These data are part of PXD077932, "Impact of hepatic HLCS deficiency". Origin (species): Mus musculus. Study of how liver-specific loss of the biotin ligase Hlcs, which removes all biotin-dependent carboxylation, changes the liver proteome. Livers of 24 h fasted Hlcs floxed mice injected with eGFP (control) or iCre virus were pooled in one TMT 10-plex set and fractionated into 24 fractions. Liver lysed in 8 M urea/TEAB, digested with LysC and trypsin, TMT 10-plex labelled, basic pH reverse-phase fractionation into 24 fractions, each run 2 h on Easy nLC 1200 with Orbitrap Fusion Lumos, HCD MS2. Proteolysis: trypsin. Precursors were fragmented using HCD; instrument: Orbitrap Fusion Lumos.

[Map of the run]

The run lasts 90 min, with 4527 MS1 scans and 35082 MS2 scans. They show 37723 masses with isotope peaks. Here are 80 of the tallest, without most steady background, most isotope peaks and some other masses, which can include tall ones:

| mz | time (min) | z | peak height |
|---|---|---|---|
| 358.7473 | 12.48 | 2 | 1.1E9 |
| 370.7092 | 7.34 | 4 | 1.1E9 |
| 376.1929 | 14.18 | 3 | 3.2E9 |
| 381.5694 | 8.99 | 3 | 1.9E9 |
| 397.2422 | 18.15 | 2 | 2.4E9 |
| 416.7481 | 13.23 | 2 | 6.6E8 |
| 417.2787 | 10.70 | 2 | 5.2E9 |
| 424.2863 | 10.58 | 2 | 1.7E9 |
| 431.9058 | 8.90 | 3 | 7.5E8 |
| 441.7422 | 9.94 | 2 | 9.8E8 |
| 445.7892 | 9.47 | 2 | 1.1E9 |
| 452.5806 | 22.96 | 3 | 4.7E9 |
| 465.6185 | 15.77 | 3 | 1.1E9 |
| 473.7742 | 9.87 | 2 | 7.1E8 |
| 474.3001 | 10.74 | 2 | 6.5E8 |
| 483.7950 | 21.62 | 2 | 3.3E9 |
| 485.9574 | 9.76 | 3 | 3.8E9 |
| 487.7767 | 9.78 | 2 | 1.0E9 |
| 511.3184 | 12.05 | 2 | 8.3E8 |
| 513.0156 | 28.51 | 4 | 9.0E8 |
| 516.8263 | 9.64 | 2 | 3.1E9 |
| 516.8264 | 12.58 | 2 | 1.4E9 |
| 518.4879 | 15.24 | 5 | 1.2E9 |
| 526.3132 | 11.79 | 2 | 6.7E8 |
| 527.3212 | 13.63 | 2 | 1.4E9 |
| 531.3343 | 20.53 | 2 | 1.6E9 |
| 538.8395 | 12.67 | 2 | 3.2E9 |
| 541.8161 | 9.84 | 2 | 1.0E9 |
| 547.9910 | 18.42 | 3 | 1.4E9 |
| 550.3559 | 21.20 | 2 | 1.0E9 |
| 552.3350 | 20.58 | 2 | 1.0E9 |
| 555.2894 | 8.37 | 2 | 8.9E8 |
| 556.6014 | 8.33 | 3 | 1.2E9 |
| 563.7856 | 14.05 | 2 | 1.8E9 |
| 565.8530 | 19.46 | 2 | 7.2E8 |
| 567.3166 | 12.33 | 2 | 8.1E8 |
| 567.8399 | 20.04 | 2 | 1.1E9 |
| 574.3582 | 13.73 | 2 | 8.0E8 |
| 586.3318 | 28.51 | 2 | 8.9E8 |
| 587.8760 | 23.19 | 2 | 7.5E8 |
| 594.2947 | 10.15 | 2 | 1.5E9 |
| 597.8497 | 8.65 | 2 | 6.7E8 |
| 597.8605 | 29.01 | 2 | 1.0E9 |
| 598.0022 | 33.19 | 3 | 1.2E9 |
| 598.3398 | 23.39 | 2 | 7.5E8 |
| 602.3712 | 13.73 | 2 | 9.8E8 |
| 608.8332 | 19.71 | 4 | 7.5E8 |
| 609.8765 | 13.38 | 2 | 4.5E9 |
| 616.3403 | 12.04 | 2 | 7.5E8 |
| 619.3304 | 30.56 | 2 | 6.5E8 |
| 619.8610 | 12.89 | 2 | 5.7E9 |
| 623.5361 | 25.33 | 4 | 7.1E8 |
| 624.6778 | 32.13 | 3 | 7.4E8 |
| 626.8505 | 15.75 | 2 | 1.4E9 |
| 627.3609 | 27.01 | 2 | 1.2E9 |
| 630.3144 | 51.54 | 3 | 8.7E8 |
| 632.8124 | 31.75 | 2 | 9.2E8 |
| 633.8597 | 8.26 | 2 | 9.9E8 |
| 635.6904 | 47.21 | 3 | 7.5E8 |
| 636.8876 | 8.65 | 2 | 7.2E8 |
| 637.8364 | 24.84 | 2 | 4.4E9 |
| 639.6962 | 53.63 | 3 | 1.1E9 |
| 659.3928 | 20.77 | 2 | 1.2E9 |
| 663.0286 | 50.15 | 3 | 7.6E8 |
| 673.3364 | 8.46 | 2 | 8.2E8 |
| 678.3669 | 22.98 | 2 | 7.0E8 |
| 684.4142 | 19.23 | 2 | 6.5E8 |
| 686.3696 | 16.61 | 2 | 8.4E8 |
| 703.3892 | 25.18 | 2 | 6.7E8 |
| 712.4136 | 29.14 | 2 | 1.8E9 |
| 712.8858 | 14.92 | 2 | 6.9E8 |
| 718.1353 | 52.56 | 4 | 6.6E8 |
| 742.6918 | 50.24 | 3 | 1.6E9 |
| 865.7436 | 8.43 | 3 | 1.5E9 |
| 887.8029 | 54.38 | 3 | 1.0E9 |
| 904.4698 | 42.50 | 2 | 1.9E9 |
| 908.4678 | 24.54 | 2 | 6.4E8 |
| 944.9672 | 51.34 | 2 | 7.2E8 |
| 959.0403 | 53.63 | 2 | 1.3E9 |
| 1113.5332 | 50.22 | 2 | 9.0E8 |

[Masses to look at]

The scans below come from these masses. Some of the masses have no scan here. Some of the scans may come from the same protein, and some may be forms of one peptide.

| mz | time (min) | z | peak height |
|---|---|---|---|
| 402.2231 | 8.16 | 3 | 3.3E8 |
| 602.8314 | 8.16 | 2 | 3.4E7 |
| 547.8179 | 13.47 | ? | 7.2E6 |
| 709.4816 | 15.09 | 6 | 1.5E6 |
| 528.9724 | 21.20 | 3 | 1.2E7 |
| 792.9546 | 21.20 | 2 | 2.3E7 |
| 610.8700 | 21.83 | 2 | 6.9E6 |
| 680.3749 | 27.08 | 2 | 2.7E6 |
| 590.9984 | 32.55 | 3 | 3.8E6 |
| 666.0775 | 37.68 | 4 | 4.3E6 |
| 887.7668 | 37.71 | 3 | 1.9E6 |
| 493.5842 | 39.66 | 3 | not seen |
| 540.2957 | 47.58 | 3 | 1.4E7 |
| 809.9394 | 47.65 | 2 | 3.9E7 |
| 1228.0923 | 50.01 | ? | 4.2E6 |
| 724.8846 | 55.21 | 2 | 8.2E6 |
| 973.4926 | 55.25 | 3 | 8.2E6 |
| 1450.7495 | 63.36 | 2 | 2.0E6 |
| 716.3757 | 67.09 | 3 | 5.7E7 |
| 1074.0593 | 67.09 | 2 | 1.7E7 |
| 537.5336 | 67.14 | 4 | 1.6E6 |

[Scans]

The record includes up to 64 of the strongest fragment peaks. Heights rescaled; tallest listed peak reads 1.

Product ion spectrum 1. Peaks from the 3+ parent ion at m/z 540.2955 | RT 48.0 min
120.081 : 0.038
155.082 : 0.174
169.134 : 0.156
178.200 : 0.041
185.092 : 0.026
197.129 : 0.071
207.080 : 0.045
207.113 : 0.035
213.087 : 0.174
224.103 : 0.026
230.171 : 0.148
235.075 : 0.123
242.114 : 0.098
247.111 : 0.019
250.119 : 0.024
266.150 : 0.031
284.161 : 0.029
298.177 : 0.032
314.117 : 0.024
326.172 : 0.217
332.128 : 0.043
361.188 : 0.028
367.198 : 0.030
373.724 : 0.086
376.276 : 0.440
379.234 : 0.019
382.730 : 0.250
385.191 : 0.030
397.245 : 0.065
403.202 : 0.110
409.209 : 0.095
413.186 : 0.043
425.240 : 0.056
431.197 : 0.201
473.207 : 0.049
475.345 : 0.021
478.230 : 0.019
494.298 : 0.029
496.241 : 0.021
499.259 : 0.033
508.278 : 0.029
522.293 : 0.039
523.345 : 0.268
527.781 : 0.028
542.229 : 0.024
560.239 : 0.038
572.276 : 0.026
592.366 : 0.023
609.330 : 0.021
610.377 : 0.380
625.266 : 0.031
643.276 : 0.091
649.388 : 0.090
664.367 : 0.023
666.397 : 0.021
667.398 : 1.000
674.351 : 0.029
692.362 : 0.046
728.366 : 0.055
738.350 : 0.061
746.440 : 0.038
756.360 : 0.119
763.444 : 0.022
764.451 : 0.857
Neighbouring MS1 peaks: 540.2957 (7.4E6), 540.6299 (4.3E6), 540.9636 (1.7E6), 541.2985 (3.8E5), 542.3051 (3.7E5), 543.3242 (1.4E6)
Peaks accounted for: F immonium 120.081, int(PG) 155.082, int(PV-CO) 169.134, int(SP) 185.092, int(PV) 197.129, a_2 207.080, int(PD) 213.087, int(PGS-H2O) 224.103, whole tag 230.171, b_2 235.075, int(PGS) 242.114, int(SPV-H2O) 266.150, int(SPV) 284.161, b_3-H2O 314.117, int(PDL) 326.172, b_3 332.128, b_4-CH4SO 367.198, y_5-H2O 2+ 373.724, y_1 376.276, y_5 2+ 382.730, a_4 403.202, int(PVPD) 409.209, b_4-H2O 413.186, int(VPDL) 425.240, b_4 431.197, int(PVPDL) 522.293, y_2 523.345, y_3-H2O 592.366, y_3 610.377, b_6-H2O 625.266, b_6 643.276, y_4-H2O 649.388, y_4 667.398, b_7-CH4SO 692.362, a_7 728.366, b_7-H2O 738.350, y_5-H2O 746.440, b_7 756.360, y_5 764.451
Candidate: M[+15.9949]SPVPDLVPGSFK[+229.1629]
Confidence: very high

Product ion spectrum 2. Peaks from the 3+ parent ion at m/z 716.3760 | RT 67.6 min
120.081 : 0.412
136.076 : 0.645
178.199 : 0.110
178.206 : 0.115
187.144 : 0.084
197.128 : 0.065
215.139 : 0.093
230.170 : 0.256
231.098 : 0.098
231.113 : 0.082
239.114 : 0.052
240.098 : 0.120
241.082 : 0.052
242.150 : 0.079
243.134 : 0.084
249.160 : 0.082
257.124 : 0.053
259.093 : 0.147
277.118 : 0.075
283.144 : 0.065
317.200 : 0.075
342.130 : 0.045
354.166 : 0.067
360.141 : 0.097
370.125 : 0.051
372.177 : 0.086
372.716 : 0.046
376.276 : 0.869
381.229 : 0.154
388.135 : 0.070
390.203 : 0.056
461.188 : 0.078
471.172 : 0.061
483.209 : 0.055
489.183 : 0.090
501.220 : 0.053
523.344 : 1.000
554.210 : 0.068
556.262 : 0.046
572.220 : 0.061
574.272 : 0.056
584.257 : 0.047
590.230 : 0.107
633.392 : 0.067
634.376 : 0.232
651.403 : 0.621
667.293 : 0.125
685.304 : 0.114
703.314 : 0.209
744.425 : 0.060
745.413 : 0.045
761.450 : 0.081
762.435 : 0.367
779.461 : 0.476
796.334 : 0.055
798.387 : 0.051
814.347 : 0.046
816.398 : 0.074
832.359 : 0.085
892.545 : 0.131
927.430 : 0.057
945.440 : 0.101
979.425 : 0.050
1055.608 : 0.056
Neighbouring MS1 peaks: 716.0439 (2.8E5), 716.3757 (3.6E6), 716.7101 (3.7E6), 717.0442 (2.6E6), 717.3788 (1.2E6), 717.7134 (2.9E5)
Peaks accounted for: F immonium 120.081, Y immonium 136.076, a_2 187.144, b_2-H2O 197.128, b_2 215.139, whole tag 230.170, int(TE) 231.098, int(EE-H2O) 241.082, int(IQ) 242.150, int(EI) 243.134, int(QQ) 257.124, int(EE) 259.093, int(EF) 277.118, int(TEE-H2O) 342.130, int(EEI-H2O) 354.166, int(TEE) 360.141, int(EEE-H2O) 370.125, int(EEI) 372.177, y_1 376.276, int(EEE) 388.135, int(IEF) 390.203, int(TTEE) 461.188, int(TEEE) 489.183, int(EEEI) 501.220, y_2 523.344, b_5-H2O 556.262, b_5 574.272, y_3-H2O 633.392, y_3-NH3 634.376, y_3 651.403, b_6-H2O 685.304, b_6 703.314, y_4-H2O 761.450, y_4-NH3 762.435, y_4 779.461, b_7-H2O 798.387, b_7 816.398, y_5 892.545, b_8-H2O 927.430, b_8 945.440, y_6 1055.608
Candidate: ITTEEEIEFYIQQFK[+229.1629]
Confidence: very high

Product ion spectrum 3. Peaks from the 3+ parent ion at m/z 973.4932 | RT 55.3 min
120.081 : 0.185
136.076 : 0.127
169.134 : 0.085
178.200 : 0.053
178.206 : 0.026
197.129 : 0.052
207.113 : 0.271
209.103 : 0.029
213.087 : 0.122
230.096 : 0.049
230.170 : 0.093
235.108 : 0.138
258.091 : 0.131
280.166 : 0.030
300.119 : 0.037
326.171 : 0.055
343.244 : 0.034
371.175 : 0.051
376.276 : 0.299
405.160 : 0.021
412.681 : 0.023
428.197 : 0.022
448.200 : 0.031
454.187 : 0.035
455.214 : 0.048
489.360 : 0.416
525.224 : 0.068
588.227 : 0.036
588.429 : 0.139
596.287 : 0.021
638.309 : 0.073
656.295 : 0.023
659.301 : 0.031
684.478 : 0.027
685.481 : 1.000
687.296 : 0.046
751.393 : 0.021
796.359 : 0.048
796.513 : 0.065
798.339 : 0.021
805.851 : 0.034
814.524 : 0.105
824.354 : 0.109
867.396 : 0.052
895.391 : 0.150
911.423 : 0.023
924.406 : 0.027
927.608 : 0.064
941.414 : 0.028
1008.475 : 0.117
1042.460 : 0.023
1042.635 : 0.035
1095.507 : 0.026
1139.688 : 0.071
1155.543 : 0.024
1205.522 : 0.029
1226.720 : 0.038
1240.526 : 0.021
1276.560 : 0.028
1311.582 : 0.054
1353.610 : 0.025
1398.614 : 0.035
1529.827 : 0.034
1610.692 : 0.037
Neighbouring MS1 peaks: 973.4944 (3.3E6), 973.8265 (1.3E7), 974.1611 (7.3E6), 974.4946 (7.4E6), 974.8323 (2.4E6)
Peaks accounted for: F immonium 120.081, Y immonium 136.076, int(PV-CO) 169.134, int(PV) 197.129, a_2 207.113, int(HA) 209.103, int(PD) 213.087, int(PC[+57.0215]-CO) 230.096, whole tag 230.170, b_2 235.108, int(PC[+57.0215]) 258.091, int(DSP) 300.119, int(PDL) 326.171, y_4 2+ 343.244, int(PC[+57.0215]I) 371.175, y_1 376.276, int(FPC[+57.0215]) 405.160, int(PC[+57.0215]IG) 428.197, int(GC[+57.0215]VH) 454.187, int(PDLE) 455.214, y_2 489.360, int(PC[+57.0215]IGC[+57.0215]) 588.227, y_3 588.429, y_4 685.481, int(PC[+57.0215]IGC[+57.0215]V) 687.296, y_5-H2O 796.513, y_5 814.524, y_6 927.608, y_7 1042.635, y_8 1139.688, b_10 1205.522, y_9 1226.720, b_11 1276.560, y_12 1529.827
Candidate: AYFPC[+57.0215]IGC[+57.0215]VHAISTDSPDLEPVLK[+229.1629]
Confidence: very high

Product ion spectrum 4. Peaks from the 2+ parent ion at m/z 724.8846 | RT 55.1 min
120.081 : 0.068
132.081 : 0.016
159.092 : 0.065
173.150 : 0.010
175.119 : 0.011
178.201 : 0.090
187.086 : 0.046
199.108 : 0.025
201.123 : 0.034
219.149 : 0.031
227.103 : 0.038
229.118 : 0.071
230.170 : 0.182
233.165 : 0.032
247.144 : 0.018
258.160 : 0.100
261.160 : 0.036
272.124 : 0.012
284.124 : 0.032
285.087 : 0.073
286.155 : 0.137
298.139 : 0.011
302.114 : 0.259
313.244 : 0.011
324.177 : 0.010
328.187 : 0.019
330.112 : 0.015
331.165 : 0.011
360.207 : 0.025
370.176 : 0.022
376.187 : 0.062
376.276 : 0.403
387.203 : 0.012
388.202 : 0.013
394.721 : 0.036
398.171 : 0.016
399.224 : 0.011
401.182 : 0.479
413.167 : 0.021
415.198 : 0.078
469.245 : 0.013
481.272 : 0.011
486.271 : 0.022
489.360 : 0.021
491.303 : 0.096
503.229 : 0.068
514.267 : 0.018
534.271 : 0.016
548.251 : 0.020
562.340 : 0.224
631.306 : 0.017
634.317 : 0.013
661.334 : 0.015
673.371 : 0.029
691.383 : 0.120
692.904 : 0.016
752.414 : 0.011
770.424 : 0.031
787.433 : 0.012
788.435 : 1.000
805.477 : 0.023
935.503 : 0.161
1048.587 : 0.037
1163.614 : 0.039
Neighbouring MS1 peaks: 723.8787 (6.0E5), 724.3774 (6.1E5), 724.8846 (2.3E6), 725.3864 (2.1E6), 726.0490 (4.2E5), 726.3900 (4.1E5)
Peaks accounted for: F immonium 120.081, W immonium 159.092, int(PE-CO) 199.108, int(DL-CO) 201.123, int(PE) 227.103, int(DL) 229.118, whole tag 230.170, int(LF-CO) 233.165, a_2 258.160, int(LF) 261.160, b_2 286.155, int(PEA) 298.139, int(WD) 302.114, int(DLF) 376.187, y_1 376.276, y_5 2+ 394.721, b_3 401.182, int(PEAD) 413.167, int(WDL) 415.198, a_4 486.271, y_2 491.303, b_4 514.267, y_3 562.340, b_5 661.334, y_4-H2O 673.371, y_4 691.383, y_5-H2O 770.424, y_5 788.435, y_6 935.503, y_7 1048.587, y_8 1163.614
Candidate: VWDLFPEADK[+229.1629]
Confidence: very high

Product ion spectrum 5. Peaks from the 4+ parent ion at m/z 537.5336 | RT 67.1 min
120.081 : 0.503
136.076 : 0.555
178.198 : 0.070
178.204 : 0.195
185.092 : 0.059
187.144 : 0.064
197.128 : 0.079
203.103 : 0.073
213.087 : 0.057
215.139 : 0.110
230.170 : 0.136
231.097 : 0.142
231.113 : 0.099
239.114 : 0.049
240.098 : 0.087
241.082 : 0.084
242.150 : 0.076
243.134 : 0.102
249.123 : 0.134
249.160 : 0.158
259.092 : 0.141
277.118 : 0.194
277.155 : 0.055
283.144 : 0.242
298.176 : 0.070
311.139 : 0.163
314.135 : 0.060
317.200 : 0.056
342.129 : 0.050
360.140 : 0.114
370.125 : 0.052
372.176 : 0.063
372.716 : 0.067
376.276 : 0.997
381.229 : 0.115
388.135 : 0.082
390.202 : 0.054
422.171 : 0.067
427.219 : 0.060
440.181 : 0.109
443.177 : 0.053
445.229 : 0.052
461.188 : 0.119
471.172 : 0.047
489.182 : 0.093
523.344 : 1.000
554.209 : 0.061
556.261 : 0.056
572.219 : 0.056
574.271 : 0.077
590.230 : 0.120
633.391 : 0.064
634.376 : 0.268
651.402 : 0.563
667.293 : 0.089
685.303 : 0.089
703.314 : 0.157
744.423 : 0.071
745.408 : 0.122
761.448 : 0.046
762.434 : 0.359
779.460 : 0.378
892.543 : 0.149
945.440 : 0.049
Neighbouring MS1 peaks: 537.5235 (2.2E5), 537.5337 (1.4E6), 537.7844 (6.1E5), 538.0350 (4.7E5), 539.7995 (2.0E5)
The same neutral mass as scan 2, in a different charge state and at about the same time. Recurring here: that scan's b_5, b_6, b_8, y_1, y_2, y_3, y_4 and y_5.
Peaks accounted for: F immonium 120.081, Y immonium 136.076, int(TT-H2O) 185.092, a_2 187.144, b_2-H2O 197.128, int(TT) 203.103, int(TE-H2O) 213.087, b_2 215.139, whole tag 230.170, int(TE) 231.097, int(EE-H2O) 241.082, int(IQ) 242.150, int(EI) 243.134, int(EF-CO) 249.123, int(YI-CO) 249.160, int(EE) 259.092, int(EF) 277.118, int(YI) 277.155, int(FY-CO) 283.144, b_3-H2O 298.176, int(FY) 311.139, int(TEE-H2O) 342.129, int(TEE) 360.140, int(EEE-H2O) 370.125, int(EEI) 372.176, y_1 376.276, int(EEE) 388.135, int(IEF) 390.202, int(EFY-H2O) 422.171, b_4-H2O 427.219, int(EFY) 440.181, b_4 445.229, int(TTEE) 461.188, int(TEEE) 489.182, y_2 523.344, b_5-H2O 556.261, b_5 574.271, y_3-H2O 633.391, y_3-NH3 634.376, y_3 651.402, b_6-H2O 685.303, b_6 703.314, y_4-H2O 761.448, y_4-NH3 762.434, y_4 779.460, y_5 892.543, b_8 945.440
Candidate: ITTEEEIEFYIQQFK[+229.1629]
Confidence: very high

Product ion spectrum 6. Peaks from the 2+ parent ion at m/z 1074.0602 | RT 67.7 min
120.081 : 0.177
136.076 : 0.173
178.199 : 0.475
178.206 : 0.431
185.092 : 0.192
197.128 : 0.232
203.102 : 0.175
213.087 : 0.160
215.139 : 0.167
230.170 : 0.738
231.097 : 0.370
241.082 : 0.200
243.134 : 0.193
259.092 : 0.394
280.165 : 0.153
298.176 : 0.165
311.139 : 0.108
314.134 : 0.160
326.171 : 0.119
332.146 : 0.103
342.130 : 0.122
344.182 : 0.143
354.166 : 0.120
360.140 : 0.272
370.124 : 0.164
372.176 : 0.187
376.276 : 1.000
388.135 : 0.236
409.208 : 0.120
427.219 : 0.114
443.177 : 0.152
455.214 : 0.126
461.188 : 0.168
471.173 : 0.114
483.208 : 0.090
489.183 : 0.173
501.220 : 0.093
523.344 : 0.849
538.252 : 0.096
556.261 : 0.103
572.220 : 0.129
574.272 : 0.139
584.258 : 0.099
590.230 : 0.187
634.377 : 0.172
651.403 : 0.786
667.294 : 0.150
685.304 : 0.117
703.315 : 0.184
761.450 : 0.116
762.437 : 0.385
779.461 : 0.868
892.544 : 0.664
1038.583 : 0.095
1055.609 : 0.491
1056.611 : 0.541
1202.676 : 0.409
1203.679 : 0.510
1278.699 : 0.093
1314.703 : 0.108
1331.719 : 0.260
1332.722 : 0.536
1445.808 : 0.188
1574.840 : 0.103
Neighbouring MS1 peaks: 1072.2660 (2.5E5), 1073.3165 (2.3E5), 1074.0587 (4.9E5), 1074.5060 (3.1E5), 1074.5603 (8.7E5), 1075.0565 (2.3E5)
The same neutral mass as scan 2, at another charge and at about the same time. Recurring here: scan 2's b_5, b_6, y_1, y_2, y_3, y_4, y_5 and y_6.
Peaks accounted for: F immonium 120.081, Y immonium 136.076, int(TT-H2O) 185.092, b_2-H2O 197.128, int(TT) 203.102, int(TE-H2O) 213.087, b_2 215.139, whole tag 230.170, int(TE) 231.097, int(EE-H2O) 241.082, int(EI) 243.134, int(EE) 259.092, b_3-H2O 298.176, int(FY) 311.139, int(TTE-H2O) 314.134, int(TTE) 332.146, int(TEE-H2O) 342.130, int(EEI-H2O) 354.166, int(TEE) 360.140, int(EEE-H2O) 370.124, int(EEI) 372.176, y_1 376.276, int(EEE) 388.135, b_4-H2O 427.219, int(TTEE) 461.188, int(TEEE) 489.183, int(EEEI) 501.220, y_2 523.344, b_5-H2O 556.261, b_5 574.272, y_3-NH3 634.377, y_3 651.403, b_6-H2O 685.304, b_6 703.315, y_4-H2O 761.450, y_4-NH3 762.437, y_4 779.461, y_5 892.544, y_6-NH3 1038.583, y_6 1055.609, y_6 isotope 1056.611, y_7 1202.676, y_7 isotope 1203.679, y_8-NH3 1314.703, y_8 1331.719
Candidate: ITTEEEIEFYIQQFK[+229.1629]
Confidence: very high

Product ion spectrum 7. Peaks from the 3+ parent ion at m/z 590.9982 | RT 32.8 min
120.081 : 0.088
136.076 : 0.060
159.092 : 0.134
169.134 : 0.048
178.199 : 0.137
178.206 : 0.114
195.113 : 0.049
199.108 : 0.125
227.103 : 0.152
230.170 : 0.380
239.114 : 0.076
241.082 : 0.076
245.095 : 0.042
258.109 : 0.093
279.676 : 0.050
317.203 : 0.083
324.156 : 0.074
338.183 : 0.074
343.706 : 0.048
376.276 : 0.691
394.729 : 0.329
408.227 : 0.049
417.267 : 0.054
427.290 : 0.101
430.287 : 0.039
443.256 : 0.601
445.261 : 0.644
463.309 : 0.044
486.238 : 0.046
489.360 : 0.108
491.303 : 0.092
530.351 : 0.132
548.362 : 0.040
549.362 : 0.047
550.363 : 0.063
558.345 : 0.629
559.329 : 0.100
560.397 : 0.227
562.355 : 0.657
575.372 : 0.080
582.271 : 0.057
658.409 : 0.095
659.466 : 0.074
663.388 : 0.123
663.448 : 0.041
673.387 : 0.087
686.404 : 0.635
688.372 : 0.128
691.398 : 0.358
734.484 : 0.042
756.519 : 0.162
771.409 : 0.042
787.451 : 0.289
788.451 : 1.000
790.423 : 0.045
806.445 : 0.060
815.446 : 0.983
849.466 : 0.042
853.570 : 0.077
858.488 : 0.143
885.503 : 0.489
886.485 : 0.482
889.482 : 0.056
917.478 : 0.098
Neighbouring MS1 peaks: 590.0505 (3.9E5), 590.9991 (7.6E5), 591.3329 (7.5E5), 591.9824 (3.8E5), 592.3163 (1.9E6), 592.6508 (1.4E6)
Peaks accounted for: W immonium 159.092, int(PP) 195.113, int(PE-CO) 199.108, int(PE) 227.103, whole tag 230.170, int(QE) 258.109, b_1 317.203, int(PPE) 324.156, y_1 376.276, y_4 2+ 394.729, a_2 417.267, y_5 2+ 443.256, b_2 445.261, a_3 530.351, b_3 558.345, y_2 562.355, a_4 658.409, y_3-H2O 673.387, b_4 686.404, y_3 691.398, a_5 787.451, y_4 788.451, b_5 815.446, a_6 858.488, y_5 885.503, b_6 886.485
Candidate: [+229.1629]-SQLQEAPPEWK[+229.1629]
Confidence: very high

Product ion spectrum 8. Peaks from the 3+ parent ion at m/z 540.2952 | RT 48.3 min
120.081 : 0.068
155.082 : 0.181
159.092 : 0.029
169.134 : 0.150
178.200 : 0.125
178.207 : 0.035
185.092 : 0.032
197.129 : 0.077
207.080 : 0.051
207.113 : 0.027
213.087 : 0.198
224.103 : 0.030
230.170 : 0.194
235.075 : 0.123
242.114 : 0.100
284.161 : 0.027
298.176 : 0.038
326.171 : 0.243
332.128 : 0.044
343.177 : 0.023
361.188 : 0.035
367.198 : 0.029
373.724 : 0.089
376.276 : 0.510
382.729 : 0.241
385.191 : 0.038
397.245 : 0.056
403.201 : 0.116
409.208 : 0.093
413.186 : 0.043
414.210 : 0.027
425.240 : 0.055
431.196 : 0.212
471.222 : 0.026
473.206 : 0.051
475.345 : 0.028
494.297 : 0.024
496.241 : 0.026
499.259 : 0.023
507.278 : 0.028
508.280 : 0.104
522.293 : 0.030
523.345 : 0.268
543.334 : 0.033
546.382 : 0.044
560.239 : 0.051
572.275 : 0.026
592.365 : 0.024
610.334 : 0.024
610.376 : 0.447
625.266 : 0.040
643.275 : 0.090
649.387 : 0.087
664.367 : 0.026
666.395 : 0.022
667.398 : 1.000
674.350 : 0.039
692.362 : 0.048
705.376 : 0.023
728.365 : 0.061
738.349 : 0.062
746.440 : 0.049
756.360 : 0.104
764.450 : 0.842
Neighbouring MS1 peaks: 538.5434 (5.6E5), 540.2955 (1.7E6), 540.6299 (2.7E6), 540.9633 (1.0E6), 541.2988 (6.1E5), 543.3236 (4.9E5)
Same precursor as scan 1 and at about the same time. Recurring here: scan 1's b_6, b_7, y_1, y_2, y_3, y_4, y_5 and y_5 2+.
Peaks accounted for: F immonium 120.081, int(PG) 155.082, int(PV-CO) 169.134, int(SP) 185.092, int(PV) 197.129, a_2 207.080, int(PD) 213.087, int(PGS-H2O) 224.103, whole tag 230.170, b_2 235.075, int(PGS) 242.114, int(SPV) 284.161, int(PDL) 326.171, b_3 332.128, b_4-CH4SO 367.198, y_5-H2O 2+ 373.724, y_1 376.276, y_5 2+ 382.729, a_4 403.201, int(PVPD) 409.208, b_4-H2O 413.186, int(VPDL) 425.240, b_4 431.196, int(PVPDL) 522.293, y_2 523.345, y_3-H2O 592.365, y_3 610.376, b_6-H2O 625.266, b_6 643.275, y_4-H2O 649.387, y_4 667.398, b_7-CH4SO 692.362, a_7 728.365, b_7-H2O 738.349, y_5-H2O 746.440, b_7 756.360, y_5 764.450
Candidate: M[+15.9949]SPVPDLVPGSFK[+229.1629]
Confidence: very high

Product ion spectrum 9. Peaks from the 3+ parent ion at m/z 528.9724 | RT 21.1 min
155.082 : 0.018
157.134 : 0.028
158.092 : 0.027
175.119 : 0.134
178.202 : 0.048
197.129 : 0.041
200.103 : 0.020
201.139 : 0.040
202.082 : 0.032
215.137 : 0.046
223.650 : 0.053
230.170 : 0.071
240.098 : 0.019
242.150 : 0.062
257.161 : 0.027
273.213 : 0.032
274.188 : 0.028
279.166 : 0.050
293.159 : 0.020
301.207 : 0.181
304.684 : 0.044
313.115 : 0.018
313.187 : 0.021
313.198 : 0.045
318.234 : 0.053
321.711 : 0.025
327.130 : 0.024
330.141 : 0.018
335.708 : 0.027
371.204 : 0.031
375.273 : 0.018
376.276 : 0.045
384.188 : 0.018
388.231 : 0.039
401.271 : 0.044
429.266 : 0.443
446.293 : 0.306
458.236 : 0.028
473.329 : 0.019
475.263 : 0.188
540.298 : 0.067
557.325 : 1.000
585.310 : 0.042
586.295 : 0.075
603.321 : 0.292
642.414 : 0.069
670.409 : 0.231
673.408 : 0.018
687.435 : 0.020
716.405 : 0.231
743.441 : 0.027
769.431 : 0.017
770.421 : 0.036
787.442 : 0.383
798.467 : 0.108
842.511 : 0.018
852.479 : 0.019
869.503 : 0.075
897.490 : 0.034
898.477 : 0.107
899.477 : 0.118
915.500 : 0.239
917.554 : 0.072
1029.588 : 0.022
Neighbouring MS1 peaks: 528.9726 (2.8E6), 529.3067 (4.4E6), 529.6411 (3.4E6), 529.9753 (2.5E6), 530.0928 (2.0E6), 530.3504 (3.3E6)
Peaks accounted for: y_1-NH3 158.092, y_1 175.119, int(QA) 200.103, int(SN) 202.082, whole tag 230.170, int(QI) 242.150, y_2-NH3 257.161, a_1 273.213, y_2 274.188, y_5-H2O 2+ 293.159, b_1 301.207, int(IQA) 313.187, int(QSN) 330.141, y_3-NH3 371.204, y_3 388.231, a_2 401.271, b_2 429.266, y_4-NH3 458.236, y_4 475.263, b_3-NH3 540.298, b_3 557.325, y_5-H2O 585.310, y_5-NH3 586.295, y_5 603.321, a_4 642.414, b_4 670.409, y_6 716.405, y_7-H2O 769.431, y_7-NH3 770.421, y_7 787.442, b_5 798.467, b_6-NH3 852.479, b_6 869.503, y_8-H2O 897.490, y_8-NH3 898.477, y_8-NH3 isotope 899.477, y_8 915.500
Candidate: [+229.1629]-AQQIQALQSNVR
Confidence: very high

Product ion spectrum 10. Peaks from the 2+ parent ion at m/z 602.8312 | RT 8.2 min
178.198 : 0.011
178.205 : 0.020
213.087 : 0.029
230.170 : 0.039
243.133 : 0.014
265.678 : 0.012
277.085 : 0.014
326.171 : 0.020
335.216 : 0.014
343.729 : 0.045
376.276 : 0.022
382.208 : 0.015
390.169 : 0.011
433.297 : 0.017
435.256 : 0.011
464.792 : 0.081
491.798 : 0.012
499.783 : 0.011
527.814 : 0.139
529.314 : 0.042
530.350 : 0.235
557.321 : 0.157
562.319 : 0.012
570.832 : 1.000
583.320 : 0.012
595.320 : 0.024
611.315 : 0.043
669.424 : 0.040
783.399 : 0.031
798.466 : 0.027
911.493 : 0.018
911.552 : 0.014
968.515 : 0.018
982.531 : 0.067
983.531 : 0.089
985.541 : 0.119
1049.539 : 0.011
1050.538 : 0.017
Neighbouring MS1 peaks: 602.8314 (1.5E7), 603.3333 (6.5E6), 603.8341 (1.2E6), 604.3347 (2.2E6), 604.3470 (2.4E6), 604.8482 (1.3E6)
Peaks accounted for: b_2-CH4SO 213.087, whole tag 230.170, b_2 277.085, b_3-CH4SO 326.171, y_4-NH3 2+ 335.216, y_4 2+ 343.729, y_1 376.276, b_3 390.169, y_2 433.297, y_6 2+ 464.792, y_7 2+ 529.314, y_3 530.350, precursor-CH4SO 2+ 570.832, b_5-CH4SO 611.315, y_4-NH3 669.424, y_5-NH3 798.466, y_6-NH3 911.552
Candidate: M[+15.9949]ELERPGK[+229.1629]
Confidence: very high

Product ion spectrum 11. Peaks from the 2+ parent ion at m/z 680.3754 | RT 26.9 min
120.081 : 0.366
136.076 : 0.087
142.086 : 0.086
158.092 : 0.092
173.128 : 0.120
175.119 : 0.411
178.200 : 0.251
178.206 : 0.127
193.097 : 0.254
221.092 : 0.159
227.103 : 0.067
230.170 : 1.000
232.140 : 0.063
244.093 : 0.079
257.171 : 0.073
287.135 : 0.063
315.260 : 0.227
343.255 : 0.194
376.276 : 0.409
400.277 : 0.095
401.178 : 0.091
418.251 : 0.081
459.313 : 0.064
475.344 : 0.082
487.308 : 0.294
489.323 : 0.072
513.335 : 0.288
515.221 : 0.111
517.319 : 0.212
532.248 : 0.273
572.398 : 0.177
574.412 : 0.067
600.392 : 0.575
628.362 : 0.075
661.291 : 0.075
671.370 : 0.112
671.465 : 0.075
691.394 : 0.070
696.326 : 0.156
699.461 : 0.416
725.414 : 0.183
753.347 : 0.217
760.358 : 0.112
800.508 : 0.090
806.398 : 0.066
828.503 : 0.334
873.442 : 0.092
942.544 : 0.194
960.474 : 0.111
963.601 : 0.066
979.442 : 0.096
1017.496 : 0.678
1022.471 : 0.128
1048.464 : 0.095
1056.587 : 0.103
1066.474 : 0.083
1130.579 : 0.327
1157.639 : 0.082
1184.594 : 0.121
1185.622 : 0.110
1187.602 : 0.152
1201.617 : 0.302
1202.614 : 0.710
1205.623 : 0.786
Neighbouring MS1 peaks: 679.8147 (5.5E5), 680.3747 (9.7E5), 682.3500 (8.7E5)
Peaks accounted for: y_1-NH3 158.092, y_1 175.119, whole tag 230.170, y_2-NH3 287.135, a_1 315.260, b_1 343.255, b_2 400.277, y_3-NH3 401.178, a_3 459.313, b_3 487.308, y_4-NH3 515.221, y_4 532.248, a_4 572.398, b_4 600.392, y_5 661.291, precursor-H2O 2+ 671.370, a_5 671.465, b_5 699.461, y_6 760.358, a_6 800.508, b_6 828.503, y_7 873.442, b_7 942.544, y_8 960.474, y_9 1017.496, b_8 1056.587, a_9 1157.639, b_9 1185.622
Candidate: [+229.1629]-LGSLVENNER
Confidence: very high

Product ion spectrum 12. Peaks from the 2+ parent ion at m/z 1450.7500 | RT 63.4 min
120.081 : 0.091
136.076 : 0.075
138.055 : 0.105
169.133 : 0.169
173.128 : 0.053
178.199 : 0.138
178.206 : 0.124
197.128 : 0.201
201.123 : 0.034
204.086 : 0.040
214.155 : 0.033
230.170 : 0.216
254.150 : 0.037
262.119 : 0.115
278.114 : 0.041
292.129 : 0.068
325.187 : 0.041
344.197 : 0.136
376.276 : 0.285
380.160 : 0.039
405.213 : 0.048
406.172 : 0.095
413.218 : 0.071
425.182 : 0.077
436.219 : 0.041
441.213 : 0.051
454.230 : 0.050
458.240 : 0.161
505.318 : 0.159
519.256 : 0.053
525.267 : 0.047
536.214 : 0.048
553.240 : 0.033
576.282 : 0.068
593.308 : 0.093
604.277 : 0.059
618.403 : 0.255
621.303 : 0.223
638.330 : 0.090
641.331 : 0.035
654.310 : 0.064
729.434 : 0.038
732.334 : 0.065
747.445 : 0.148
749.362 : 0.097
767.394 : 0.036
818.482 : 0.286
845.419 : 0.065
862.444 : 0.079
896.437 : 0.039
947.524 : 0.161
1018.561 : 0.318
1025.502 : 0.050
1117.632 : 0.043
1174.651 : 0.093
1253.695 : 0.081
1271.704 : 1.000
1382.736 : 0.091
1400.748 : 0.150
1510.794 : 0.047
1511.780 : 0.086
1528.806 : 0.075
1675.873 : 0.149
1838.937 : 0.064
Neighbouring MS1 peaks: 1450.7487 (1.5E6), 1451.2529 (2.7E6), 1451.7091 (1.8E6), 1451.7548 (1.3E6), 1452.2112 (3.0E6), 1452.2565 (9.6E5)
Peaks accounted for: F immonium 120.081, Y immonium 136.076, int(PV-CO) 169.133, a_2 173.128, int(PV) 197.128, b_2 201.123, whole tag 230.170, int(PGV) 254.150, int(FN) 262.119, int(NY) 278.114, int(YQ) 292.129, int(PGVA) 325.187, int(PVF) 344.197, y_1 376.276, int(YQL) 405.213, int(NYQ) 406.172, int(FNY) 425.182, int(PGVAE) 454.230, int(PVFN) 458.240, y_2 505.318, int(NYQL) 519.256, int(PGVAEA) 525.267, int(FNYQ) 553.240, y_3 618.403, int(PVFNY) 621.303, b_6-NH3 641.331, y_4-H2O 729.434, y_4 747.445, int(PVFNYQ) 749.362, y_5 818.482, y_6 947.524, y_7 1018.561, y_8 1117.632, y_9 1174.651, y_10-H2O 1253.695, y_10 1271.704, y_11-H2O 1382.736, y_11 1400.748, y_12-H2O 1510.794, y_12-NH3 1511.780, y_12 1528.806, y_13 1675.873, y_14 1838.937
Candidate: SIPVFNYQLYFQEPGVAEAELEK[+229.1629]
Confidence: very high

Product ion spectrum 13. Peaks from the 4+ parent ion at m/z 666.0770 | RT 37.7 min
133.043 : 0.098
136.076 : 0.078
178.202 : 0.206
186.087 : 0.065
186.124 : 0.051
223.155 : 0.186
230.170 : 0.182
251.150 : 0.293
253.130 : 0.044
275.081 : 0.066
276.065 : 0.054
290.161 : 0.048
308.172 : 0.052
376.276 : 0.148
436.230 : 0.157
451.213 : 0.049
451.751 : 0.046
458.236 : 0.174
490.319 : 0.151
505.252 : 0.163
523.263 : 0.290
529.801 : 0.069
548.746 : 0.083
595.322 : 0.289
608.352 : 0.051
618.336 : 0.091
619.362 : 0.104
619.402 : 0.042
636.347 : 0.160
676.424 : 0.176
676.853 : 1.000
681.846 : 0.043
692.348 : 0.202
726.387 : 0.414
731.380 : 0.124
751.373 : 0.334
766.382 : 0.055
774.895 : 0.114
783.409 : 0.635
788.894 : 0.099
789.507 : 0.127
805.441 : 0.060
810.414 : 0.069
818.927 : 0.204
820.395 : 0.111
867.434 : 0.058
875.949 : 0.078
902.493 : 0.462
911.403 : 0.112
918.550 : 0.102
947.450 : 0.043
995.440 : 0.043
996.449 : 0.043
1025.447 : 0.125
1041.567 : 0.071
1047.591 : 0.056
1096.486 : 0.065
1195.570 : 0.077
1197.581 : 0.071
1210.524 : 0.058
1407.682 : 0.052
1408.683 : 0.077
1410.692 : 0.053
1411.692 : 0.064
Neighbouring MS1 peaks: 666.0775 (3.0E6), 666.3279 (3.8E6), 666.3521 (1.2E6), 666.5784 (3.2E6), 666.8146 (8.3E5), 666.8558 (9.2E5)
Peaks accounted for: C(cam) immonium 133.043, Y immonium 136.076, int(GQ) 186.087, a_2 223.155, whole tag 230.170, b_2 251.150, b_5-H2O 2+ 253.130, int(C[+57.0215]N) 275.081, int(DC[+57.0215]) 276.065, b_3-H2O 290.161, b_3 308.172, y_1 376.276, b_4 436.230, int(YMR) 451.213, y_5 2+ 451.751, y_2 490.319, b_5-H2O 505.252, b_5 523.263, y_6 2+ 529.801, b_10 2+ 548.746, y_7 2+ 595.322, a_6 608.352, b_6-H2O 618.336, y_3 619.362, b_6 636.347, y_8 2+ 676.853, y_9 2+ 726.387, b_7 751.373, y_10-NH3 2+ 774.895, y_10 2+ 783.409, y_4 805.441, y_11-NH3 2+ 810.414, y_11 2+ 818.927, y_12-NH3 2+ 867.434, y_12 2+ 875.949, y_5 902.493, b_8 911.403, y_13-NH3 2+ 947.450, b_9 1025.447, y_6-NH3 1041.567, b_10 1096.486, b_11 1210.524
Candidate: HLGQSLDC[+57.0215]NANVYMRPWENK[+229.1629]
Confidence: very high

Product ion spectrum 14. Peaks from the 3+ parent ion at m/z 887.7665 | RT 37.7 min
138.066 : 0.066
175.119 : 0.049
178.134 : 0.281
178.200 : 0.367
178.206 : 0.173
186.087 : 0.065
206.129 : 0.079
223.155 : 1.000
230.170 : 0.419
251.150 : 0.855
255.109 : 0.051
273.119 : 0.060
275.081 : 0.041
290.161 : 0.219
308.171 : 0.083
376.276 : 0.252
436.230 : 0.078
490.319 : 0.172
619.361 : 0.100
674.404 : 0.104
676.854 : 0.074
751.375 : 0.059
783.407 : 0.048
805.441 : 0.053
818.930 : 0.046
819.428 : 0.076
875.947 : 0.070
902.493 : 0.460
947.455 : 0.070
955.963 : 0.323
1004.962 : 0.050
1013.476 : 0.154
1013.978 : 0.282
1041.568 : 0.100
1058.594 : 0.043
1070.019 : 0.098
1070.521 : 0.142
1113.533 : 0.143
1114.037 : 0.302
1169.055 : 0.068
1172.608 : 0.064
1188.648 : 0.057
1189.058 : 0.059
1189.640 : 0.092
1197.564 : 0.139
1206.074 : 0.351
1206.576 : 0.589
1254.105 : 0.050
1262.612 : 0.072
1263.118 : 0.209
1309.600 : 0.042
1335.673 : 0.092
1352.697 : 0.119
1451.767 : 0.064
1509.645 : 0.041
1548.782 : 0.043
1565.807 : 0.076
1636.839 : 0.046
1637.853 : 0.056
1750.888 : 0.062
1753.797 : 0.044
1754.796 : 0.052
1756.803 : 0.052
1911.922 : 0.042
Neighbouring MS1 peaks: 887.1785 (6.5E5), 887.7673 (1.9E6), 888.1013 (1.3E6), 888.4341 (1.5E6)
Same neutral mass as scan 13, in a different charge state and at about the same time. The peaks in common include scan 13's y_2, y_3, y_4, y_5, y_8 2+, y_10 2+, y_11 2+ and y_12 2+.
Peaks accounted for: int(GQ) 186.087, a_2 223.155, whole tag 230.170, b_2 251.150, int(GQS-H2O) 255.109, int(GQS) 273.119, int(C[+57.0215]N) 275.081, b_3-H2O 290.161, b_3 308.171, y_1 376.276, b_4 436.230, y_2 490.319, y_3 619.361, y_8 2+ 676.854, b_7 751.375, y_10 2+ 783.407, y_4 805.441, y_11 2+ 818.930, y_11 2+ isotope 819.428, y_12 2+ 875.947, y_5 902.493, y_13-NH3 2+ 947.455, y_13 2+ 955.963, y_14-NH3 2+ 1004.962, y_14 2+ 1013.476, y_14 2+ isotope 1013.978, y_6-NH3 1041.568, y_6 1058.594, y_15 2+ 1070.019, y_15 2+ isotope 1070.521, y_16 2+ 1113.533, y_16 2+ isotope 1114.037, y_17-NH3 2+ 1169.055, y_7-NH3 1172.608, y_7 1189.640, y_18-NH3 2+ 1197.564, y_18 2+ 1206.074, y_18 2+ isotope 1206.576, y_19-NH3 2+ 1254.105, y_19 2+ 1262.612, y_19 2+ isotope 1263.118, b_12 1309.600, y_8-NH3 1335.673, y_8 1352.697, y_9 1451.767, y_10-NH3 1548.782, y_10 1565.807, y_11 1636.839, y_11 isotope 1637.853, y_12 1750.888
Candidate: HLGQSLDC[+57.0215]NANVYMRPWENK[+229.1629]
Confidence: very high

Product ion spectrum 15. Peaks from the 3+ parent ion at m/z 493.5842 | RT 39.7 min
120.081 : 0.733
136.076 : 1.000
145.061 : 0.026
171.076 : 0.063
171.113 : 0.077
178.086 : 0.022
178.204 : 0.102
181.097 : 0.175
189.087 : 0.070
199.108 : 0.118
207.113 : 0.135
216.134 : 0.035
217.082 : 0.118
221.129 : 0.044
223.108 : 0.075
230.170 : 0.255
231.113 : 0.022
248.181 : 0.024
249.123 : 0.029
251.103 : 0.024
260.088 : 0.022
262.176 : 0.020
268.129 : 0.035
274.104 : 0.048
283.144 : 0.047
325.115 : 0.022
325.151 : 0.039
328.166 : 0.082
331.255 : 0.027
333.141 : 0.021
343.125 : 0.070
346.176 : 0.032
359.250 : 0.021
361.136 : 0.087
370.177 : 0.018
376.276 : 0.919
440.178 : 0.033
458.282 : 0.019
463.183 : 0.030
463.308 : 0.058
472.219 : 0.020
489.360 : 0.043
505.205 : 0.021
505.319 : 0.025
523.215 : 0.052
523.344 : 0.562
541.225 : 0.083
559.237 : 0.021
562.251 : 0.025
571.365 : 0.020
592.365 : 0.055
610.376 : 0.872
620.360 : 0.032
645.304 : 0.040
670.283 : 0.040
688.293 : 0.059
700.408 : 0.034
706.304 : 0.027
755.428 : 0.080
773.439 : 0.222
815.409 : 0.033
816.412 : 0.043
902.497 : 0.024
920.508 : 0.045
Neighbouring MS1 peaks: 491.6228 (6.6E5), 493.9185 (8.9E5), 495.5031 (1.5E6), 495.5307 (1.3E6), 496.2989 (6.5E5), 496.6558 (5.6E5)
Peaks accounted for: F immonium 120.081, Y immonium 136.076, int(GS) 145.061, int(PT-CO) 171.113, int(PT-H2O) 181.097, a_2 189.087, int(PT) 199.108, b_2 217.082, int(TF-CO) 221.129, int(YS-CO) 223.108, whole tag 230.170, int(TF-H2O) 231.113, int(TF) 249.123, int(YS) 251.103, int(DGS) 260.088, y_2 2+ 262.176, b_3 274.104, int(PTF-H2O) 328.166, a_4 333.141, b_4-H2O 343.125, int(PTF) 346.176, y_1-NH3 359.250, b_4 361.136, y_1 376.276, b_5-H2O 440.178, y_2 523.344, b_6-H2O 541.225, b_6 559.237, y_3-H2O 592.365, y_3 610.376, b_7-H2O 688.293, b_7 706.304, y_4-H2O 755.428, y_4 773.439, y_5-H2O 902.497, y_5 920.508
Candidate: TDGSPTFYSFK[+229.1629]
Confidence: very high

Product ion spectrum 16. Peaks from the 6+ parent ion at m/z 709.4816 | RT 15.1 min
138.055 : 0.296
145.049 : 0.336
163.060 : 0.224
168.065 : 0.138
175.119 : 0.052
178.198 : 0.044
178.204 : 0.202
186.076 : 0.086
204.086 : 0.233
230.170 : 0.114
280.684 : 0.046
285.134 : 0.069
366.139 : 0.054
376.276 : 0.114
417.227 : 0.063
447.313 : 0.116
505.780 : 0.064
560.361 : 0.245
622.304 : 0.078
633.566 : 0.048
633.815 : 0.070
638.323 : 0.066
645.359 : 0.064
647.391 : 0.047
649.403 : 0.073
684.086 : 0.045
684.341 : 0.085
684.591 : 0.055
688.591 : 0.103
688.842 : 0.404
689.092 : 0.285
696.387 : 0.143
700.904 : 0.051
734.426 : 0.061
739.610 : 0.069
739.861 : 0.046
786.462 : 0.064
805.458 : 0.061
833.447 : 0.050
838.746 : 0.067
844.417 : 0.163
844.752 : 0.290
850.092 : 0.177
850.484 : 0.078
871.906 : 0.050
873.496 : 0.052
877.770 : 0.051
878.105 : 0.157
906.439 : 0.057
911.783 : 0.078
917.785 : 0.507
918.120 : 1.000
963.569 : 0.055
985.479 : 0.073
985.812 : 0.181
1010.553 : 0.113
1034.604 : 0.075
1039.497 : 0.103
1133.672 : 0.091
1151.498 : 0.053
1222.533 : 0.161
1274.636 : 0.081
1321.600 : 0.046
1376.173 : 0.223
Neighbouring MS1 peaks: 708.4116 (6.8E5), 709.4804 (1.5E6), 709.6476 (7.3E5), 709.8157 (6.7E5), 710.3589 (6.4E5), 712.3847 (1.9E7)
Peaks accounted for: oxonium HexNAc fragment 138.055, oxonium HexNAc-2H2O 168.065, y_1 175.119, oxonium HexNAc-H2O 186.076, oxonium HexNAc 204.086, whole tag 230.170, oxonium HexHexNAc 366.139, b_5 2+ 417.227, y_8 2+ 505.780, y_5 649.403, Y1 4+ 688.591, Y1 4+ isotope 688.842, Y1 4+ 2nd isotope 689.092, b_4 696.387, y_6 786.462, b_5 833.447, Y0 3+ 850.092, y_7 873.496, Y1 3+ 917.785, Y1 3+ isotope 918.120, Y2 3+ 985.479, Y2 3+ isotope 985.812, y_8 1010.553, y_17-NH3 2+ 1039.497, Y0 2+ 1274.636, Y1 2+ 1376.173
Candidate: [+229.1629]-HSIEHFNN[+1702.5813]NTDHSHLFTLR isolated at M+1
Confidence: high

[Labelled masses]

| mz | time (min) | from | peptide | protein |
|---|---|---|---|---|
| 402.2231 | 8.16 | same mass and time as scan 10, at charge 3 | M[+15.9949]ELERPGK[+229.1629] | Fga |
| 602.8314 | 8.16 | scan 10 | M[+15.9949]ELERPGK[+229.1629] | Fga |
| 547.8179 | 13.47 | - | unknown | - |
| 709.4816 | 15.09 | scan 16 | [+229.1629]-HSIEHFNN[+1702.5813]NTDHSHLFTLR isolated at M+1 | Kng1 |
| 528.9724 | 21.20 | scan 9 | [+229.1629]-AQQIQALQSNVR | Fga |
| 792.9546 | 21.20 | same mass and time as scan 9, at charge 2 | [+229.1629]-AQQIQALQSNVR | Fga |
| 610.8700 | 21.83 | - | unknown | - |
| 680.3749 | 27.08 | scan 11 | [+229.1629]-LGSLVENNER | Eif3c |
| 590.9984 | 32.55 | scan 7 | [+229.1629]-SQLQEAPPEWK[+229.1629] | Fga |
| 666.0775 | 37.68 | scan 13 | HLGQSLDC[+57.0215]NANVYMRPWENK[+229.1629] | Kng1 |
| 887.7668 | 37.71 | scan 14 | HLGQSLDC[+57.0215]NANVYMRPWENK[+229.1629] | Kng1 |
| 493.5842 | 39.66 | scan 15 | TDGSPTFYSFK[+229.1629] | Kng1 |
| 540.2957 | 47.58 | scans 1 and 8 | M[+15.9949]SPVPDLVPGSFK[+229.1629] | Fga |
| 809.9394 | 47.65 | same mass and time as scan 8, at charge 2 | M[+15.9949]SPVPDLVPGSFK[+229.1629] | Fga |
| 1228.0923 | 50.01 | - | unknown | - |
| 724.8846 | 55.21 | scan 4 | VWDLFPEADK[+229.1629] | Eif3c |
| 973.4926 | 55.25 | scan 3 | AYFPC[+57.0215]IGC[+57.0215]VHAISTDSPDLEPVLK[+229.1629] | Kng1 |
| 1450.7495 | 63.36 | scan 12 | SIPVFNYQLYFQEPGVAEAELEK[+229.1629] | Ephx2 |
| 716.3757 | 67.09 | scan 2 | ITTEEEIEFYIQQFK[+229.1629] | Ephx2 |
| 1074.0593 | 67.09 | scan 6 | ITTEEEIEFYIQQFK[+229.1629] | Ephx2 |
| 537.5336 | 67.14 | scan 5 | ITTEEEIEFYIQQFK[+229.1629] | Ephx2 |

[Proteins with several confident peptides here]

- Scans 1, 7, 8, 9 and 10: 4 peptides of Fibrinogen alpha chain (Fga, E9PV24). These scans cover residues 150-161, 227-250 and 260-267 of its 789 residues.
- Scans 2, 5, 6 and 12: 2 peptides of Bifunctional epoxide hydrolase 2 (Ephx2, P34914). These scans cover residues 375-397 and 440-454 of its 554 residues.
- Scans 3, 13, 14, 15 and 16: 4 peptides of Kininogen-1 (Kng1, O08677). These scans cover residues 65-75, 137-179 and 343-362 of its 661 residues.
- Scans 4 and 11: 2 peptides of Eukaryotic translation initiation factor 3 subunit C (Eif3c, Q8R1B4). These scans cover residues 763-772 and 861-870 of its 911 residues.